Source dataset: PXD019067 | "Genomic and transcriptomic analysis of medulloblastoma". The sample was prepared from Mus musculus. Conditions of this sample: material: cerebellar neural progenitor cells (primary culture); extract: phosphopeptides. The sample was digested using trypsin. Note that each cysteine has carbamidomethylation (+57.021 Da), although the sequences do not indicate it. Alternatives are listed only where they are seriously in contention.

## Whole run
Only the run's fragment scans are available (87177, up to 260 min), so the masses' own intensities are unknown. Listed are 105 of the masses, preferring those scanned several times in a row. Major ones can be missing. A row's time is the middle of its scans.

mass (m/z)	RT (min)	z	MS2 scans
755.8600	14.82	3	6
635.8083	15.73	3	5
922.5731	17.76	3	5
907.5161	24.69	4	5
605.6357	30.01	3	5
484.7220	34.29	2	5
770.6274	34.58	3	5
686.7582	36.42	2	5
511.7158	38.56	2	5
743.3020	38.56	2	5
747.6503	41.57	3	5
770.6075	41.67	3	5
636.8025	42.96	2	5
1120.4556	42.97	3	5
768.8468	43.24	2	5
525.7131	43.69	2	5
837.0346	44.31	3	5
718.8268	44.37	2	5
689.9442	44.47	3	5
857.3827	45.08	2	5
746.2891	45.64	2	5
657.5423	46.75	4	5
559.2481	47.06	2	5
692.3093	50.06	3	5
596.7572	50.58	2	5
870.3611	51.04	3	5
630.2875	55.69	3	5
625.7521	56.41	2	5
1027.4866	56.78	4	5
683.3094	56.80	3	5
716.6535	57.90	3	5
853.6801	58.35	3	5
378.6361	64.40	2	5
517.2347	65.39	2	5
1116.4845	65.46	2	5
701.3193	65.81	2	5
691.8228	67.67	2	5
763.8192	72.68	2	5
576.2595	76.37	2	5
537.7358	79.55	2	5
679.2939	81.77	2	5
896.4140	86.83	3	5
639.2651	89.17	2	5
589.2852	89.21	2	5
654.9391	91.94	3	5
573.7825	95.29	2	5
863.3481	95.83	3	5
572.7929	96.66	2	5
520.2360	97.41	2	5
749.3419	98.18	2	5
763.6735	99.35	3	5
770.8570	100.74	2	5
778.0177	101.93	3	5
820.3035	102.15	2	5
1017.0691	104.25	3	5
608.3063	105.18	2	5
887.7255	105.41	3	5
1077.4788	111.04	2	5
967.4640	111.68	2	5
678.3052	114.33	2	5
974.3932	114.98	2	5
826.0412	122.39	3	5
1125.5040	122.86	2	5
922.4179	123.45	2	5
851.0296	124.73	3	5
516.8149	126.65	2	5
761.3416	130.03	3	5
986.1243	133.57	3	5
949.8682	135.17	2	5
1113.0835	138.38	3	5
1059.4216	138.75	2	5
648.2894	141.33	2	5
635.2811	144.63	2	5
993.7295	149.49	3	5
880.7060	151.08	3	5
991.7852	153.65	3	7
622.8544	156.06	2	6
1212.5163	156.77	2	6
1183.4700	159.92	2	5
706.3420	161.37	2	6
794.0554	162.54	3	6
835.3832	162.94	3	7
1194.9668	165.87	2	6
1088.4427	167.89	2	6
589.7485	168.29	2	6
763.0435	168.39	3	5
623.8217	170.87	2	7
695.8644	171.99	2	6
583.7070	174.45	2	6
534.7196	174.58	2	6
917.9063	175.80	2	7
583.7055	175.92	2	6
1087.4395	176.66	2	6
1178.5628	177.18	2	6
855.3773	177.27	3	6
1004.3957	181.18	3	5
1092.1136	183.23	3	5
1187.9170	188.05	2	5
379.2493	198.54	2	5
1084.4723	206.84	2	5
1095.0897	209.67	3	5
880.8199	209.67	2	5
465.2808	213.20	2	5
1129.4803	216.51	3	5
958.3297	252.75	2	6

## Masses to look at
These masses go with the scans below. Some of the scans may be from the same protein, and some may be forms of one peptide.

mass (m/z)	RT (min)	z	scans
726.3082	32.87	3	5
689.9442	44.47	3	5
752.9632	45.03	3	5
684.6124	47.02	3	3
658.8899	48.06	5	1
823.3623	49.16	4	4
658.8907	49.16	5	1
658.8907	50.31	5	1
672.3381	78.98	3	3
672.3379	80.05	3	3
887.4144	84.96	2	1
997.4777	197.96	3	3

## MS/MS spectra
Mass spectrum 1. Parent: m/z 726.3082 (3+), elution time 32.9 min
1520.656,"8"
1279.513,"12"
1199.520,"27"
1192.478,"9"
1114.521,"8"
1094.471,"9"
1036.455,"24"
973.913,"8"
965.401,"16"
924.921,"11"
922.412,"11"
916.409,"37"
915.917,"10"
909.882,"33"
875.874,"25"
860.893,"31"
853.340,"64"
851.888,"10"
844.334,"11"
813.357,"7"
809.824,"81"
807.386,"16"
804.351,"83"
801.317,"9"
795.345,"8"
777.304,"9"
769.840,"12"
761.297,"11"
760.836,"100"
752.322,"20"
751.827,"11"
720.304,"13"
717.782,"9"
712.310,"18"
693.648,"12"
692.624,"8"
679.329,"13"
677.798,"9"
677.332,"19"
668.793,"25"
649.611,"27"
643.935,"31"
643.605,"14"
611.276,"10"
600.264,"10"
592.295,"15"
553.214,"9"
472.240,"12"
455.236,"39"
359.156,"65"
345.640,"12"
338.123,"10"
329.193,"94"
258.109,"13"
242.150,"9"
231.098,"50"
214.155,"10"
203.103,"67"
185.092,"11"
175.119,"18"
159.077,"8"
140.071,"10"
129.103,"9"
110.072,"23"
Proposed peptide: TEQLSPSHYNDQSHGS[+79.9663]PGR (secure, 99%)
Annotated peaks:
y14-H3PO4²⁺ 760.836
y3 329.193
y14²⁺ 809.824
a2 203.103
b3 359.156
y15²⁺ 853.340
b2 231.098
y5-H3PO4 455.236
y16²⁺ 909.882
y16-H3PO4²⁺ 860.893
y17³⁺ 649.611
y11-H3PO4 1199.520
y12-H3PO4²⁺ 668.793
b16-H3PO4²⁺ 875.874
y10-H3PO4 1036.455
Imm-H 110.072
y1 175.119
y13-H3PO4²⁺ 712.310
y17-NH3²⁺ 965.401
y8-H3PO4 807.386
y6-H3PO4 592.295
precursor-H2O³⁺ 720.304
y7-H3PO4 679.329
internal-EQ 258.109
y6²⁺ 345.640
precursor-H3PO4³⁺ 693.648
b4 472.240
y17-H3PO4²⁺ 924.921
y13²⁺ 761.297
y15-H2O²⁺ 844.334
internal-SP 185.092
y9-H3PO4 922.412
y11-H3PO4²⁺ 600.264
internal-QL-CO 214.155
y12²⁺ 717.782
internal-QL 242.150
y14-NH3²⁺ 801.317
y7 777.304
y5 553.214
y18³⁺ 692.624
y14-H3PO4 1520.656
y17²⁺ 973.913

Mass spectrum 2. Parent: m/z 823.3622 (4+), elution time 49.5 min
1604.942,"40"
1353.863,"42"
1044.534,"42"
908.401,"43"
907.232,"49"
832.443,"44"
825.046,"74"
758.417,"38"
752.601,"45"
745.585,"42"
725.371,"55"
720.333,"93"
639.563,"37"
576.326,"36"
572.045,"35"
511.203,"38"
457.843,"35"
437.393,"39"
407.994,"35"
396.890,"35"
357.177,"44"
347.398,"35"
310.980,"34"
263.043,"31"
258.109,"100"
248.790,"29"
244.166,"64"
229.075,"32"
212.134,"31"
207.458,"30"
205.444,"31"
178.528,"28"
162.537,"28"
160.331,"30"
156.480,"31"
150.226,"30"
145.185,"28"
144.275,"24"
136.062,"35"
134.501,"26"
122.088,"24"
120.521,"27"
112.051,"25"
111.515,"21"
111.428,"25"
Proposed peptide: ADAVLGEAHHHSDHHTGQTHGPPT[+79.9663]PPTT[+79.9663]PK (outside chance, 20%); alternatively ADAVLGEAHHHSDHHTGQT[+79.9663]HGPPTPPTT[+79.9663]PK (outside chance, 10%); alternatively ADAVLGEAHHHS[+79.9663]DHHTGQTHGPPTPPTT[+79.9663]PK (outside chance, 10%); alternatively ADAVLGEAHHHSDHHT[+79.9663]GQTHGPPTPPTT[+79.9663]PK (outside chance, 5%)
Same sequence; the site is what is uncertain.
Annotated peaks (first sequence):
b3 258.109
y6 720.333
y2 244.166
b4 357.177

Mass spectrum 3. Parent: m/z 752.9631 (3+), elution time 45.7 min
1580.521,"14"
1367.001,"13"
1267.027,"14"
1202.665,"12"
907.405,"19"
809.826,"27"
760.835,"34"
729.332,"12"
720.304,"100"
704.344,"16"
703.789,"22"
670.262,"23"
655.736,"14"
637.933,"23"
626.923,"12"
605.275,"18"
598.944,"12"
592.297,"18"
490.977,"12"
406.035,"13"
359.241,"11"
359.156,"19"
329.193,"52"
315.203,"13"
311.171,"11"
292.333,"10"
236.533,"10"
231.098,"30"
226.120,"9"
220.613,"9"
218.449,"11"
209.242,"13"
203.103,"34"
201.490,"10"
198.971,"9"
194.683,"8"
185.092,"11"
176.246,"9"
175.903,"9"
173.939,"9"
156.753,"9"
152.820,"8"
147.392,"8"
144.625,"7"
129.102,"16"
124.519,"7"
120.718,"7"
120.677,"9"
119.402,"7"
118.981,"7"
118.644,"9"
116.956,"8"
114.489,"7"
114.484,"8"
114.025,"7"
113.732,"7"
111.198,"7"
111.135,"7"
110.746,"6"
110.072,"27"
Compared with scan 1, this peptide measures about 79.96 Da heavier. Shared peaks include scan 1's b2, b3, y3 and y14²⁺.
Proposed peptide: TEQLS[+79.9663]PSHYNDQSHGS[+79.9663]PGR (probable, 85%)
Annotated peaks:
precursor-H3PO4³⁺ 720.304
y3 329.193
y14-H3PO4²⁺ 760.835
a2 203.103
b2 231.098
y14²⁺ 809.826
Imm-H 110.072
b3 359.156
y6-H3PO4 592.297

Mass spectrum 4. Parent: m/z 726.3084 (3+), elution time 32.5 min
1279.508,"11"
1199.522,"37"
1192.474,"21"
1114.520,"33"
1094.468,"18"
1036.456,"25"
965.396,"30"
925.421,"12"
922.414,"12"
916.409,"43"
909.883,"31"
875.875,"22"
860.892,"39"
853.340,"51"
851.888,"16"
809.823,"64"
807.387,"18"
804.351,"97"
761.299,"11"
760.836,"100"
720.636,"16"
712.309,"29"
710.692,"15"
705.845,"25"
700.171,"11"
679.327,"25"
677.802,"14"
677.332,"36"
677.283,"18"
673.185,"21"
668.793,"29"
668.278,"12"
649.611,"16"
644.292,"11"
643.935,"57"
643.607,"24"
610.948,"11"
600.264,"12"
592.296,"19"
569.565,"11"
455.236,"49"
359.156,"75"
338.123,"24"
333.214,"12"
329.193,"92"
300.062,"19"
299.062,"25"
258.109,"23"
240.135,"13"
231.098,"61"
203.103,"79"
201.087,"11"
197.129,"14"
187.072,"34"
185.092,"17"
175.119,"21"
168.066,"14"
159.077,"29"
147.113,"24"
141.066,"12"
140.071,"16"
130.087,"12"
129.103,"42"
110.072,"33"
The same precursor as scan 1 and at about the same time. Shared peaks include that scan's b3, y1, y3, y13²⁺, y14²⁺, y15²⁺, y16²⁺ and y17³⁺.
Proposed peptide: TEQLSPSHYNDQSHGS[+79.9663]PGR (secure, 99%)
Annotated peaks:
y14-H3PO4²⁺ 760.836
y3 329.193
a2 203.103
b3 359.156
y14²⁺ 809.823
b2 231.098
y15²⁺ 853.340
y5-H3PO4 455.236
y16-H3PO4²⁺ 860.892
y11-H3PO4 1199.522
Imm-H 110.072
y16²⁺ 909.883
y17-NH3²⁺ 965.396
y12-H3PO4²⁺ 668.793
y13-H3PO4²⁺ 712.309
y7-H3PO4 679.327
y10-H3PO4 1036.456
internal-EQ 258.109
b16-H3PO4²⁺ 875.875
y1 175.119
y6-H3PO4 592.296
y8-H3PO4 807.387
internal-SP 185.092
y17³⁺ 649.611
precursor-NH3³⁺ 720.636
y9-H3PO4 922.414
y11-H3PO4²⁺ 600.264
y13²⁺ 761.299

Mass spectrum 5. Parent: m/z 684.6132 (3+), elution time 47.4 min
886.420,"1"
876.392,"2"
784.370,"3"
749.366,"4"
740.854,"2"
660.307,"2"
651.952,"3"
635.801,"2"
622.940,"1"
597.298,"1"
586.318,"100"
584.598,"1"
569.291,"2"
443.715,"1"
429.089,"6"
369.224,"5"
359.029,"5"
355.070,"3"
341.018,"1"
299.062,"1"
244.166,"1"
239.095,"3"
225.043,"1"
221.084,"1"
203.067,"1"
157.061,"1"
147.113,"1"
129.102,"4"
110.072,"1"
Proposed peptide: SDS[+79.9663]DSGTELGHHPGGPMYK (probable, 85%)
Annotated peaks:
y7 749.366
y1-H2O 129.102
y15²⁺ 784.370
precursor-H3PO4³⁺ 651.952
y17-H3PO4²⁺ 876.392
y14²⁺ 740.854
Imm-H 110.072
b2 203.067
y8²⁺ 443.715
y1 147.113
y11²⁺ 597.298
y8 886.420

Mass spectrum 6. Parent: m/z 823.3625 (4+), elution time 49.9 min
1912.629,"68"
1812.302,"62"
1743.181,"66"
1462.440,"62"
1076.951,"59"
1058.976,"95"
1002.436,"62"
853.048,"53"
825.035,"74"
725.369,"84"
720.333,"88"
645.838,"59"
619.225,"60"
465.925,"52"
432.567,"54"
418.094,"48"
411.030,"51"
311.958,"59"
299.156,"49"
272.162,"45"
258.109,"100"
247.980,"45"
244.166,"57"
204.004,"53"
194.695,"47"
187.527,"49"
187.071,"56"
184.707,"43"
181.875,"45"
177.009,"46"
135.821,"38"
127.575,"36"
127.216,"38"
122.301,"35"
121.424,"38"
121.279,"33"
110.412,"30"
Proposed peptide: ADAVLGEAHHHSDHHTGQTHGPPT[+79.9663]PPTT[+79.9663]PK (outside chance, 20%); alternatively ADAVLGEAHHHSDHHTGQT[+79.9663]HGPPTPPTT[+79.9663]PK (outside chance, 10%); alternatively ADAVLGEAHHHSDHHTGQTHGPPT[+79.9663]PPT[+79.9663]TPK (outside chance, 5%); alternatively ADAVLGEAHHHS[+79.9663]DHHTGQTHGPPTPPTT[+79.9663]PK (outside chance, 5%)
Same sequence; the site is what is uncertain.
Annotated peaks (first sequence):
b3 258.109
y6 720.333
y19²⁺ 1076.951
y2 244.166
b2 187.071

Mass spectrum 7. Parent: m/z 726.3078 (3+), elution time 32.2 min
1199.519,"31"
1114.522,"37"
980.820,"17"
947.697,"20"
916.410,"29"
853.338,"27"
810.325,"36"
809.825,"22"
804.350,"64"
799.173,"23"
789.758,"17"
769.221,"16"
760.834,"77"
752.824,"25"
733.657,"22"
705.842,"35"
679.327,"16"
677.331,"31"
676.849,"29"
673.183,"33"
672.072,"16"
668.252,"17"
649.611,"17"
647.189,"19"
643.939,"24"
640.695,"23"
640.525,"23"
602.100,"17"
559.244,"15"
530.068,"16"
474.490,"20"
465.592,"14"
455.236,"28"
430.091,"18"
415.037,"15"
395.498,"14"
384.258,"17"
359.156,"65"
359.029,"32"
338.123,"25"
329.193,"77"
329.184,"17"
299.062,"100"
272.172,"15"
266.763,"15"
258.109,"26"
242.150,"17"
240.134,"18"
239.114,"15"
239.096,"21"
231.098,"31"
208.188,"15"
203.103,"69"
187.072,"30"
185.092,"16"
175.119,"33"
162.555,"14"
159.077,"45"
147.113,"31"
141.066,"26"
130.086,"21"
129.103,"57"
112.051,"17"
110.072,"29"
The same precursor as scan 1. The peaks in common include scan 1's b2, b3, y1, y3, y14²⁺, y15²⁺ and y17³⁺.
Proposed peptide: TEQLSPSHYNDQSHGS[+79.9663]PGR (probable, 95%)
Annotated peaks:
y14-H3PO4²⁺ 760.834
y3 329.193
a2 203.103
b3 359.156
y14²⁺ M+1 810.325
y1 175.119
b2 231.098
y11-H3PO4 1199.519
Imm-H 110.072
y5-H3PO4 455.236
y15²⁺ 853.338
y14²⁺ 809.825
y17³⁺ 649.611
internal-QLS 329.184
y7-H3PO4 679.327

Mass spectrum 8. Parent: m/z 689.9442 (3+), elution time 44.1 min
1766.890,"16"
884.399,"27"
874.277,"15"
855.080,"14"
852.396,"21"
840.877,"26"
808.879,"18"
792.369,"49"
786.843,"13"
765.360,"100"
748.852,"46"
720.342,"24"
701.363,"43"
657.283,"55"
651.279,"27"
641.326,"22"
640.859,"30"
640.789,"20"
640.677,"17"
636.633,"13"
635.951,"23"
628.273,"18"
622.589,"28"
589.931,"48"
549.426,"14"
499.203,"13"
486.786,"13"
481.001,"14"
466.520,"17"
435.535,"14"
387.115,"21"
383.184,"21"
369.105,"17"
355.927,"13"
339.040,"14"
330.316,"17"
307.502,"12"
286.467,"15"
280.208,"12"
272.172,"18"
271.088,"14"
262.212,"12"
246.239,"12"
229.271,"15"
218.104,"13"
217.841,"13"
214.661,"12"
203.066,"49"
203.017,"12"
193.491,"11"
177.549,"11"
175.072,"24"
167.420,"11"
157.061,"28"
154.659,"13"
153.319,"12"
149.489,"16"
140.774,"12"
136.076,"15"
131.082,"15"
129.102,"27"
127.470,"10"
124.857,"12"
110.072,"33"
Compared with scan 5, this peptide measures about 15.99 Da heavier. Shared peaks include that scan's b2. Moved by the same mass, divided by the ion's charge: that scan's y7 to 765.360, y14²⁺ to 748.852, y15²⁺ to 792.369.
Proposed peptide: SDS[+79.9663]DSGTELGHHPGGPM[+15.9949]YK (favoured, 80%); alternatively SDSDS[+79.9663]GTELGHHPGGPM[+15.9949]YK (outside chance, 5%)
Same sequence; the site is what is uncertain.
Annotated peaks (first sequence):
y7 765.360
precursor-H3PO4³⁺ 657.283
y15²⁺ 792.369
b2 203.066
y14²⁺ 748.852
y7-CH4SO 701.363
Imm-H 110.072
y17³⁺ 622.589
y17-H3PO4²⁺ 884.399
y1-H2O 129.102
y6-NH3 651.279
y16-H2O²⁺ 840.877
y13²⁺ 720.342
a2 175.072
y7²⁺ 383.184
b4-H3PO4 387.115
Imm-Y 136.076

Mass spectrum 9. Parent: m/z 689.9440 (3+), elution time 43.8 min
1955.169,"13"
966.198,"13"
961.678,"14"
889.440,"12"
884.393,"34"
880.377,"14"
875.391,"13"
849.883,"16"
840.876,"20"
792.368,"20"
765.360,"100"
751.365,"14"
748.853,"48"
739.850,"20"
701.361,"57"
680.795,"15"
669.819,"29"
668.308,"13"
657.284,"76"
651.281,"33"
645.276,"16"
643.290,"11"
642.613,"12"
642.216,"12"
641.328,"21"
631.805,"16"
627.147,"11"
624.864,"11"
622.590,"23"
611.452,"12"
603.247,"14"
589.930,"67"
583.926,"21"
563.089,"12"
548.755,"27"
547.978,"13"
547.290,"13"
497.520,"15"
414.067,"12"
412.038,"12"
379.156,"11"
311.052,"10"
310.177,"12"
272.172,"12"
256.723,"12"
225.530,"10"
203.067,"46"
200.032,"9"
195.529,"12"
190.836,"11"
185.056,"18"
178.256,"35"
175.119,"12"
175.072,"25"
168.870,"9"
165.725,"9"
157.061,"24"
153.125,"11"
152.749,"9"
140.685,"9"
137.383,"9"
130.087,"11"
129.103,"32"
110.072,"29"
Compared with scan 5, this peptide measures about 15.99 Da heavier. Shared peaks include scan 5's b2. Shifted by that mass, divided by the ion's charge: that scan's y7 to 765.360, y14²⁺ to 748.853, y15²⁺ to 792.368.
Proposed peptide: SDS[+79.9663]DSGTELGHHPGGPM[+15.9949]YK (probable, 95%)
Annotated peaks:
y7 765.360
precursor-H3PO4³⁺ 657.284
y7-CH4SO 701.361
y14²⁺ 748.853
b2 203.067
y17-H3PO4²⁺ 884.393
y6-NH3 651.281
y1-H2O 129.103
y12²⁺ 669.819
Imm-H 110.072
y10²⁺ 548.755
a2 175.072
y17³⁺ 622.590
y14-H2O²⁺ 739.850
y15²⁺ 792.368
y16-H2O²⁺ 840.876
b2-H2O 185.056
y16²⁺ 849.883
b12-H3PO4²⁺ 603.247
y5-CH4SO 547.290
y6 668.308
y2 310.177
y1-NH3 130.087

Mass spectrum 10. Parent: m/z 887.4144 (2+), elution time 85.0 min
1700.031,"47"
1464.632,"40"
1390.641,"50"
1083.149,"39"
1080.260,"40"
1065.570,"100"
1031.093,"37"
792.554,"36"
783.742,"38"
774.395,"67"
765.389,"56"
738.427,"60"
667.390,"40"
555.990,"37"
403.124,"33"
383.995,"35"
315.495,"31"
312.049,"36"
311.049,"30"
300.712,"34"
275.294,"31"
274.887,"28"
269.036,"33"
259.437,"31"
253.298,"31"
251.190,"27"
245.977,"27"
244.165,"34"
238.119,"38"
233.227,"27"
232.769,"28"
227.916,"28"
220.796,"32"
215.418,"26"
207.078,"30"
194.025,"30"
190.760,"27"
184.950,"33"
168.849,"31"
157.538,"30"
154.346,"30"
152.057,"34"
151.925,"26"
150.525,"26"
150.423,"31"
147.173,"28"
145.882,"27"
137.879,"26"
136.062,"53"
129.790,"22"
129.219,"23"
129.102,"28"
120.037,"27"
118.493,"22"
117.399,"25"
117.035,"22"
Proposed peptide: GAPSASAS[+79.9663]PTEAGPLRPQ (probable, 85%); alternatively GAPSAS[+79.9663]ASPTEAGPLRPQ (outside chance, 5%)
Same sequence; the site is what is uncertain.
Annotated peaks (first sequence):
y10 1065.570
y16-H3PO4²⁺ 774.395
y7 738.427
b17-H3PO4²⁺ 765.389
y13 1390.641
y6 667.390

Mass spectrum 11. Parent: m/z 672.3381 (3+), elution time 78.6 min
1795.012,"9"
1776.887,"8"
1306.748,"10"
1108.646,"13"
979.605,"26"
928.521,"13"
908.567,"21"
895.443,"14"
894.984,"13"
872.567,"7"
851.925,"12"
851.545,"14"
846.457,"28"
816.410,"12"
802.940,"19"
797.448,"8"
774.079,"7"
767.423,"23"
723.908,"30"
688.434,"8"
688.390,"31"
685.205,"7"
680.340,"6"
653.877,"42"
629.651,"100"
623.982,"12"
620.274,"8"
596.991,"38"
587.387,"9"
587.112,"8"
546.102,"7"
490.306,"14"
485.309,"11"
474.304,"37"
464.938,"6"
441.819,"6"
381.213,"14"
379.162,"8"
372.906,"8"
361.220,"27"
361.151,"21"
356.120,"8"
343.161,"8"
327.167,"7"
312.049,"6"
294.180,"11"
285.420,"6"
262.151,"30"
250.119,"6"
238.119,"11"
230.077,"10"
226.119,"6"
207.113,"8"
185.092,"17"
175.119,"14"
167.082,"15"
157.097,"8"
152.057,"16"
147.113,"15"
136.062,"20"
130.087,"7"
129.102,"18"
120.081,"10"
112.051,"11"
Compared with scan 10, the neutral mass is about 241.18 Da heavier. Moved by the same mass: that scan's y6 to 908.567 (y8 here), y7 to 979.605 (y9 here), y10 to 1306.748 (y12 here).
Proposed peptide: GAPSASAS[+79.9663]PTEAGPLRPQIK (secure, 99%)
Annotated peaks:
y18³⁺ 629.651
y12²⁺ 653.877
y13-H3PO4²⁺ 688.390
y14-H3PO4²⁺ 723.908
y17-H3PO4²⁺ 846.457
y9 979.605
y15-H3PO4²⁺ 767.423
y8 908.567
y16-H3PO4²⁺ 802.940
y1-H2O 129.102
y1 147.113
y7 851.545
y9²⁺ 490.306
y17²⁺ 895.443
y18-H3PO4²⁺ 894.984
y10 1108.646
y15²⁺ 816.410
y16²⁺ 851.925
y4 485.309
y12 1306.748
internal-PSAS 343.161
internal-APSA 327.167
y1-NH3 130.087
b3 226.119

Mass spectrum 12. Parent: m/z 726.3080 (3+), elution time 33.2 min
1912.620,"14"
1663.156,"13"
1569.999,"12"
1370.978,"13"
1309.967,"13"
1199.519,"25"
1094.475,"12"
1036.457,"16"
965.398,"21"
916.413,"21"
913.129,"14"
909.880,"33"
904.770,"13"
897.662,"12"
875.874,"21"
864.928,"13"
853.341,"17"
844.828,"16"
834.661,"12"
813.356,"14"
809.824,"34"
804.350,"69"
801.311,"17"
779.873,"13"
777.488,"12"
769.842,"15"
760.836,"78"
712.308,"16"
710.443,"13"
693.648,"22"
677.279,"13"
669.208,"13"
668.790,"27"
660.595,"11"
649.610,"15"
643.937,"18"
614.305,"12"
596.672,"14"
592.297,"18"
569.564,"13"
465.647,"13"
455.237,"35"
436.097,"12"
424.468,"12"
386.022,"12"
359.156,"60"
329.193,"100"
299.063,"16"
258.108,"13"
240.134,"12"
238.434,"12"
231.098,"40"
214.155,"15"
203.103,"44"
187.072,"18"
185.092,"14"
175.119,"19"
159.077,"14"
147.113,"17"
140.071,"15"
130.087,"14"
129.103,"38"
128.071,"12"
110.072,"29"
The same precursor as scan 7. Recurring here: that scan's b2, b3, y1, y3, y14²⁺, y15²⁺ and y17³⁺.
Proposed peptide: TEQLSPSHYNDQSHGS[+79.9663]PGR (secure, 99%)
Annotated peaks:
y3 329.193
y14-H3PO4²⁺ 760.836
b3 359.156
a2 203.103
b2 231.098
y5-H3PO4 455.237
y14²⁺ 809.824
y16²⁺ 909.880
Imm-H 110.072
y12-H3PO4²⁺ 668.790
y11-H3PO4 1199.519
precursor-H3PO4³⁺ 693.648
b16-H3PO4²⁺ 875.874
y17-NH3²⁺ 965.398
y1 175.119
y6-H3PO4 592.297
y15²⁺ 853.341
y14-NH3²⁺ 801.311
y10-H3PO4 1036.457
y15-NH3²⁺ 844.828
y13-H3PO4²⁺ 712.308
y17³⁺ 649.610
internal-SP 185.092
internal-EQ 258.108

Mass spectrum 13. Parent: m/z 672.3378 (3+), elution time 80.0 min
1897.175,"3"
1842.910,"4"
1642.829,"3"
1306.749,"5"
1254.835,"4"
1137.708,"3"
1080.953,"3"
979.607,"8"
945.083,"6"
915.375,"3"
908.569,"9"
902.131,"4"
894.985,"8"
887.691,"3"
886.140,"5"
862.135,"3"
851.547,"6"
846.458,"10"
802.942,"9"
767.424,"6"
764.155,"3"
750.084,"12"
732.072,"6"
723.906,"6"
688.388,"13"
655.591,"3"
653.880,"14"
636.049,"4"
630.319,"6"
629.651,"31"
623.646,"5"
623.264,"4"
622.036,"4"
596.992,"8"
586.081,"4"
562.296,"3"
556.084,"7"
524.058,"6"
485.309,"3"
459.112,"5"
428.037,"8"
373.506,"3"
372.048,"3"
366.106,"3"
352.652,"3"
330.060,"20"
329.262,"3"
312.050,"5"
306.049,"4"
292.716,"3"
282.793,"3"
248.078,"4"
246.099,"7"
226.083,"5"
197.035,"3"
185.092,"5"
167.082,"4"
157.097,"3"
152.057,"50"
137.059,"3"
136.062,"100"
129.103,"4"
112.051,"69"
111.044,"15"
The same precursor as scan 11. The peaks in common include scan 11's y4, y7, y8, y9, y12, y12²⁺ and y18³⁺.
Proposed peptide: GAPSASAS[+79.9663]PTEAGPLRPQIK (secure, 99%)
Annotated peaks:
y18³⁺ 629.651
y12²⁺ 653.880
y13-H3PO4²⁺ 688.388
y17-H3PO4²⁺ 846.458
y16-H3PO4²⁺ 802.942
y8 908.569
y18-H3PO4²⁺ 894.985
y9 979.607
y15-H3PO4²⁺ 767.424
y14-H3PO4²⁺ 723.906
y7 851.547
y12 1306.749
y1-H2O 129.103
y4 485.309

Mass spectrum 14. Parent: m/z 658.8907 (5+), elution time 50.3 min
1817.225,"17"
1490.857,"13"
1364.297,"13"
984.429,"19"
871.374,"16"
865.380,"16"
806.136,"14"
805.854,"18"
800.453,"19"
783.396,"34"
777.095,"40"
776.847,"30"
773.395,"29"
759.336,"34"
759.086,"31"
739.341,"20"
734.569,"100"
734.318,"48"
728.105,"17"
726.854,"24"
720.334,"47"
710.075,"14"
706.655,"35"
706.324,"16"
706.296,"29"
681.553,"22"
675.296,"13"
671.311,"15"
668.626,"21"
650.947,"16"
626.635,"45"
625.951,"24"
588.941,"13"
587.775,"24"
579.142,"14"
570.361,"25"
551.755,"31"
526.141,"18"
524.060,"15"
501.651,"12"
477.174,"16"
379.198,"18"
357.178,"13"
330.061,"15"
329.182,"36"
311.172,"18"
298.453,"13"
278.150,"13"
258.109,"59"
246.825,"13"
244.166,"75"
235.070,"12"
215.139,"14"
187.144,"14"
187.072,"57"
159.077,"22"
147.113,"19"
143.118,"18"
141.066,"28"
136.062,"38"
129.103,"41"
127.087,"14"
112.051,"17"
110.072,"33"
Proposed peptide: ADAVLGEAHHHSDHHTGQTHGPPT[+79.9663]PPTT[+79.9663]PK (outside chance, 35%); alternatively ADAVLGEAHHHSDHHTGQT[+79.9663]HGPPTPPTT[+79.9663]PK (outside chance, 20%); alternatively ADAVLGEAHHHSDHHTGQTHGPPT[+79.9663]PPT[+79.9663]TPK (outside chance, 10%); alternatively ADAVLGEAHHHS[+79.9663]DHHTGQTHGPPTPPTT[+79.9663]PK (outside chance, 5%)
Same sequence; the site is what is uncertain.
Annotated peaks (first sequence):
y2 244.166
b3 258.109
b2 187.072
y6 720.334
y1-H2O 129.103
a4 329.182
Imm-H 110.072
a2 159.077
y1 147.113
y17³⁺ 650.947
internal-T[+79.9663]PPT 477.174
b4 357.178

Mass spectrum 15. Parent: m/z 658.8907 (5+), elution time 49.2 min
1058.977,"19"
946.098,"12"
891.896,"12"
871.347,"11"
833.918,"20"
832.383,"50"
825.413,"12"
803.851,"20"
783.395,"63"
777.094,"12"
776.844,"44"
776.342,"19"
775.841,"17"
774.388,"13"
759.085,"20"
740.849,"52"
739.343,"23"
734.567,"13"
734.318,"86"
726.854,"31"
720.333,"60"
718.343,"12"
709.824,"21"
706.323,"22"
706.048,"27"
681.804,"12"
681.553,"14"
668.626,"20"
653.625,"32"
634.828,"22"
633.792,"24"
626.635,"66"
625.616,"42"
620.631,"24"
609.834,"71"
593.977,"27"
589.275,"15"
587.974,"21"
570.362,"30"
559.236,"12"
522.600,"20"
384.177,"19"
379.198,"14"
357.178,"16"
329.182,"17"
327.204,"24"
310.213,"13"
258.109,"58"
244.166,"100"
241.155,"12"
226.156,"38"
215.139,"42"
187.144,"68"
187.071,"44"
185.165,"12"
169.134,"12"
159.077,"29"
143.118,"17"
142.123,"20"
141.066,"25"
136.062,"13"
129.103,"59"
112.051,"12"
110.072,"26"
Proposed peptide: ADAVLGEAHHHSDHHTGQTHGPPT[+79.9663]PPTT[+79.9663]PK (outside chance, 25%); alternatively ADAVLGEAHHHSDHHTGQT[+79.9663]HGPPTPPTT[+79.9663]PK (outside chance, 15%); alternatively ADAVLGEAHHHS[+79.9663]DHHTGQTHGPPTPPTT[+79.9663]PK (outside chance, 5%); alternatively ADAVLGEAHHHSDHHT[+79.9663]GQTHGPPTPPTT[+79.9663]PK (outside chance, 5%)
Same sequence; the site is what is uncertain.
Annotated peaks (first sequence):
y2 244.166
y6 720.333
y1-H2O 129.103
b3 258.109
b2 187.071
y2-H2O 226.156
a2 159.077
Imm-H 110.072
y3-H3PO4 327.204
a4 329.182
b4 357.178

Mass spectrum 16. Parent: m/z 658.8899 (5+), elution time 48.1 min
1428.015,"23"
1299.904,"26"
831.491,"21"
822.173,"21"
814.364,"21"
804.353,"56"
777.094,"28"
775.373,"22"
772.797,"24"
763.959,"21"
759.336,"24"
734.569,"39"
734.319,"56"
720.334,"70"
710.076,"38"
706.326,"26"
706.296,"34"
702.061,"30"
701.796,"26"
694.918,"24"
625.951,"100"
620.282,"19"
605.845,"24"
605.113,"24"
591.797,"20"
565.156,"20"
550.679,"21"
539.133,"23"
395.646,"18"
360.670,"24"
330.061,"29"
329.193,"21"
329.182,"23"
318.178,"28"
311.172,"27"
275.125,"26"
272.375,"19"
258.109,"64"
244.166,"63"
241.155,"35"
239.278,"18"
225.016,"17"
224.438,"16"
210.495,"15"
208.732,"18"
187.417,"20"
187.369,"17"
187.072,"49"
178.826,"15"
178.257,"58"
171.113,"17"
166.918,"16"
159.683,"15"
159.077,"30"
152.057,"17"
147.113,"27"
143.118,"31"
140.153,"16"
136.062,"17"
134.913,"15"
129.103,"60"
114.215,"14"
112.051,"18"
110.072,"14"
Proposed peptide: ADAVLGEAHHHSDHHTGQTHGPPT[+79.9663]PPTT[+79.9663]PK (outside chance, 15%); alternatively ADAVLGEAHHHSDHHTGQT[+79.9663]HGPPTPPTT[+79.9663]PK (outside chance, 15%); alternatively ADAVLGEAHHHS[+79.9663]DHHTGQTHGPPTPPTT[+79.9663]PK (outside chance, 10%); alternatively ADAVLGEAHHHSDHHT[+79.9663]GQTHGPPTPPTT[+79.9663]PK (outside chance, 5%)
Same sequence; the site is what is uncertain.
Annotated peaks (first sequence):
y6 720.334
b3 258.109
y2 244.166
y1-H2O 129.103
b2 187.072
a2 159.077
y1 147.113
y6²⁺ 360.670
Imm-H 110.072

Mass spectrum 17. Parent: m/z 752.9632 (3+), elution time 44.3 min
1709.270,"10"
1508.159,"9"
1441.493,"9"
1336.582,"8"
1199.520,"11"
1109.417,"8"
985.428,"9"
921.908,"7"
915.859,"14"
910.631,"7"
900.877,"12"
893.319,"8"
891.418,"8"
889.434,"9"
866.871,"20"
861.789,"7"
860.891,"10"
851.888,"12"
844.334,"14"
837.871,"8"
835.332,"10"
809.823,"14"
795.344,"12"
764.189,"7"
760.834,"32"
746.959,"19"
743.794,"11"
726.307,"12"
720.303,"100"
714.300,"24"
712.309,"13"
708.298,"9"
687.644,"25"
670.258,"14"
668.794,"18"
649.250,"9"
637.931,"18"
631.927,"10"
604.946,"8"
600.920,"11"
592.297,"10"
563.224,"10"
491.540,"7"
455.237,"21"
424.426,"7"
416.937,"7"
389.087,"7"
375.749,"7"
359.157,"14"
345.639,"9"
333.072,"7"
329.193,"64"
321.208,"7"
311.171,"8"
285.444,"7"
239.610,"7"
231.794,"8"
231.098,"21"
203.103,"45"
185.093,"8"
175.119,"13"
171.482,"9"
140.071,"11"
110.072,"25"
Same precursor as scan 3. Recurring here: scan 3's b2, b3, y3 and y14²⁺.
Proposed peptide: TEQLS[+79.9663]PSHYNDQSHGS[+79.9663]PGR (secure, 99%)
Annotated peaks:
precursor-H3PO4³⁺ 720.303
y3 329.193
a2 203.103
y14-H3PO4²⁺ 760.834
Imm-H 110.072
b2 231.098
y5-H3PO4 455.237
precursor-H2O³⁺ 746.959
y12-H3PO4²⁺ 668.794
b3 359.157
y14²⁺ 809.823
b16-H3PO4²⁺ 915.859
y13-H3PO4²⁺ 712.309
y1 175.119
y16-H3PO4²⁺ 900.877
y11-H3PO4 1199.520
y6-H3PO4 592.297
y6²⁺ 345.639
y11²⁺ 649.250
y12-H3PO4 1336.582
internal-PS 185.093
y15²⁺ 893.319

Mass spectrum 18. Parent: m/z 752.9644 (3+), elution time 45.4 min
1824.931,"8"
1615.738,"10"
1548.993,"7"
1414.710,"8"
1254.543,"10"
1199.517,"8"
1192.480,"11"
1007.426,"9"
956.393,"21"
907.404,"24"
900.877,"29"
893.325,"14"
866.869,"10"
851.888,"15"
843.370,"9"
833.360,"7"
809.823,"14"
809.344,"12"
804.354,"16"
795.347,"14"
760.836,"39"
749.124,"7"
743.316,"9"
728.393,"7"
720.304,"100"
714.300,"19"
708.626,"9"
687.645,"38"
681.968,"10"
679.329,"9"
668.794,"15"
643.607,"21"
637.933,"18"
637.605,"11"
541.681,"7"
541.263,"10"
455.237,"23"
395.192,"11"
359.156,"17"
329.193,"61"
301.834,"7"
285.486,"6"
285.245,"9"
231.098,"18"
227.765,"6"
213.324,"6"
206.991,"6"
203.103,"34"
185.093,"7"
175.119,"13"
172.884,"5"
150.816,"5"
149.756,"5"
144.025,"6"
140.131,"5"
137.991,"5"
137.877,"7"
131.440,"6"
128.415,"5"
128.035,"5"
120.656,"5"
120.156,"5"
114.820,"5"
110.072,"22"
Same precursor as scan 17. The peaks in common include scan 17's b2, b3, y1, y3, y14²⁺ and y15²⁺.
Proposed peptide: TEQLS[+79.9663]PSHYNDQSHGS[+79.9663]PGR (probable, 95%)
Annotated peaks:
precursor-H3PO4³⁺ 720.304
y3 329.193
y14-H3PO4²⁺ 760.836
a2 203.103
y16-H3PO4²⁺ 900.877
y5-H3PO4 455.237
Imm-H 110.072
b2 231.098
b3 359.156
y12-H3PO4²⁺ 668.794
y15²⁺ 893.325
y14²⁺ 809.823
y1 175.119
b11-H3PO4 1254.543
b5-H3PO4 541.263
y7-H3PO4 679.329
y11-H3PO4 1199.517
internal-PS 185.093

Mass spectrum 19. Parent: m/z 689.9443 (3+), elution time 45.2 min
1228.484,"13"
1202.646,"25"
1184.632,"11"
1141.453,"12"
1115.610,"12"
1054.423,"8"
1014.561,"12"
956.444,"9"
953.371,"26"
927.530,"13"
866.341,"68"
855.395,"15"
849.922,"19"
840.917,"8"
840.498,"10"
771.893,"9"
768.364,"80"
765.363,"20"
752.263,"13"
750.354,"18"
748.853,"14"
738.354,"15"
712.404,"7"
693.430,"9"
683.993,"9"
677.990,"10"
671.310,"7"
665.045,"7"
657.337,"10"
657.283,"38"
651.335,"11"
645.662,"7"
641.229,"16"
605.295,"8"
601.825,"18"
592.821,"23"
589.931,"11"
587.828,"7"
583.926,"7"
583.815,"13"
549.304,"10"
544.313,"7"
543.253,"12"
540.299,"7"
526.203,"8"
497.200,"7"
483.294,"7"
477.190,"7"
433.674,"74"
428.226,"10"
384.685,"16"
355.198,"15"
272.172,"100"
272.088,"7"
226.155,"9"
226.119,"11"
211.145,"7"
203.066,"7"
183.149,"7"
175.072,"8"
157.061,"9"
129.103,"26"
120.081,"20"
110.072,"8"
The same precursor as scan 9. Recurring here: scan 9's b2, y7 and y14²⁺.
Proposed peptide: SDS[+79.9663]DSGTELGHHPGGPM[+15.9949]YK (uncertain, 55%); alternatively SDSDS[+79.9663]GTELGHHPGGPM[+15.9949]YK (outside chance, 20%); alternatively S[+79.9663]DSDSGTELGHHPGGPM[+15.9949]YK (outside chance, 15%)
Same sequence; the site is what is uncertain.
Annotated peaks (first sequence):
precursor-H3PO4³⁺ 657.283
y1-H2O 129.103
y7 765.363
y14²⁺ 748.853
y11²⁺ 605.295
a2 175.072
Imm-H 110.072
b3-H3PO4 272.088
b2 203.066

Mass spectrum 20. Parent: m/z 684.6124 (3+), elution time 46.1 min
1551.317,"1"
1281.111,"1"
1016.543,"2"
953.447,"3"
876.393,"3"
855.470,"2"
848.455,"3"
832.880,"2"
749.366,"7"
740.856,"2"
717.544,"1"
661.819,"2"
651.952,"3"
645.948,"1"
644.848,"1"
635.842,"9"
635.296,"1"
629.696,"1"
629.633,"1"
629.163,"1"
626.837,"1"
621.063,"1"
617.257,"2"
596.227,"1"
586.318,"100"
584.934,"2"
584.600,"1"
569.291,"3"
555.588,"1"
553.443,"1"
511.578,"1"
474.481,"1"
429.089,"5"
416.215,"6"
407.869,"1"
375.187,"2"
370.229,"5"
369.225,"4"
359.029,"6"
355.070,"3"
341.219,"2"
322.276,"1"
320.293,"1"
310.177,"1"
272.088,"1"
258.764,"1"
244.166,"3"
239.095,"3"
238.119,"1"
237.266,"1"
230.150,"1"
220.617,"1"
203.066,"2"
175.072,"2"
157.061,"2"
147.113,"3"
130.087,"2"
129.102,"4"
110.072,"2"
Same precursor as scan 5. A modification may sit on another residue here, which would move the fragments between the two sites. The peaks in common include that scan's b2, y1, y7 and y14²⁺.
Proposed peptide: SDSDS[+79.9663]GTELGHHPGGPMYK (uncertain, 60%); alternatively SDS[+79.9663]DSGTELGHHPGGPMYK (outside chance, 25%)
Same sequence; the site is what is uncertain.
Annotated peaks (first sequence):
y7 749.366
y1-H2O 129.102
precursor-H3PO4³⁺ 651.952
y17-H3PO4²⁺ 876.393
y1 147.113
y1-NH3 130.087
Imm-H 110.072
b2 203.066
y12²⁺ 661.819
a2 175.072
y14²⁺ 740.856
y16-H3PO4²⁺ 832.880
y7²⁺ 375.187
y17³⁺ 617.257
b3-H2O 272.088
y2 310.177

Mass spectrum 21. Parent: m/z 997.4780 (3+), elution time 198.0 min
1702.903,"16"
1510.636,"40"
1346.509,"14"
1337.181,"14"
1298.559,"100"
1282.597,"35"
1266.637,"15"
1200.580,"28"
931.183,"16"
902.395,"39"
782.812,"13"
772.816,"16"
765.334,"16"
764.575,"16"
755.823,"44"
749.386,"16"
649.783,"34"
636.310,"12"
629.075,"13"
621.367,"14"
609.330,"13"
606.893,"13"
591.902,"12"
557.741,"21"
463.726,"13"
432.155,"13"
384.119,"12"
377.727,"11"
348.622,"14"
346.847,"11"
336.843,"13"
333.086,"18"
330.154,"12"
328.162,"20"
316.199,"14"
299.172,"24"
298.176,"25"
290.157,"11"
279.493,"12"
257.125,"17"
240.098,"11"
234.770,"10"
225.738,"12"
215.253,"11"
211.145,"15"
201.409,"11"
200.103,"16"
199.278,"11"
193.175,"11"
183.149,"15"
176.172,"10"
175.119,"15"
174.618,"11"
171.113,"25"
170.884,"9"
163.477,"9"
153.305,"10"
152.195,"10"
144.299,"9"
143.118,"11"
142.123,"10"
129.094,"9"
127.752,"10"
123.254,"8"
Proposed peptide: VAQQPLSLVGCDVLPDPSPDHLY[+79.9663]SFR (probable, 85%); alternatively VAQQPLSLVGCDVLPDPSPDHLYS[+79.9663]FR (outside chance, 5%)
Same sequence; the site is what is uncertain.
Annotated peaks (first sequence):
y10 1298.559
y12²⁺ 755.823
y12 1510.636
y6 902.395
y22²⁺ 1282.597
y10²⁺ 649.783
internal-PLS 298.176
b2 171.113
b3 299.172
y8²⁺ 557.741
internal-AQQ 328.162
internal-GCD 333.086
y5 765.334
y1 175.119
internal-VGCD 432.155
a2 143.118

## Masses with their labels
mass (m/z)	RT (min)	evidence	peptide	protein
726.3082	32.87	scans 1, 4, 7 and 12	TEQLSPSHYNDQSHGS[+79.9663]PGR	Sox8
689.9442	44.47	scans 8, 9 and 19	SDS[+79.9663]DSGTELGHHPGGPM[+15.9949]YK	Sox8
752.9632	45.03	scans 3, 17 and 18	TEQLS[+79.9663]PSHYNDQSHGS[+79.9663]PGR	Sox8
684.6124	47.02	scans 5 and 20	SDS[+79.9663]DSGTELGHHPGGPMYK	Sox8
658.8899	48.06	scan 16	ADAVLGEAHHHSDHHTGQTHGPPT[+79.9663]PPTT[+79.9663]PK (only a guess)	Sox8, if the peptide is right
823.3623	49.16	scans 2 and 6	ADAVLGEAHHHSDHHTGQTHGPPT[+79.9663]PPTT[+79.9663]PK (only a guess)	Sox8, if the peptide is right
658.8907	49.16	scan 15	ADAVLGEAHHHSDHHTGQTHGPPT[+79.9663]PPTT[+79.9663]PK (only a guess)	Sox8, if the peptide is right
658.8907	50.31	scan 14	ADAVLGEAHHHSDHHTGQTHGPPT[+79.9663]PPTT[+79.9663]PK (only a guess)	Sox8, if the peptide is right
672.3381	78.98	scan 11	GAPSASAS[+79.9663]PTEAGPLRPQIK	Sox8
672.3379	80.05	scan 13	GAPSASAS[+79.9663]PTEAGPLRPQIK	Sox8
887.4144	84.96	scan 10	GAPSASAS[+79.9663]PTEAGPLRPQ (site uncertain)	Sox8
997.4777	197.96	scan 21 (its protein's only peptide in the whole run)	VAQQPLSLVGCDVLPDPSPDHLY[+79.9663]SFR (site uncertain)	Afap1l2 (rests on one peptide)

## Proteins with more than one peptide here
- Scans 1, 3, 4, 5, 7, 8, 9, 10, 11, 12, 13, 17, 18, 19 and 20: 4 peptides of Transcription factor SOX-8 (Sox8, Q04886). These scans cover residues 181-199 and 332-370 of its 464 residues. Scans 2, 6, 14, 15 and 16 may belong here too.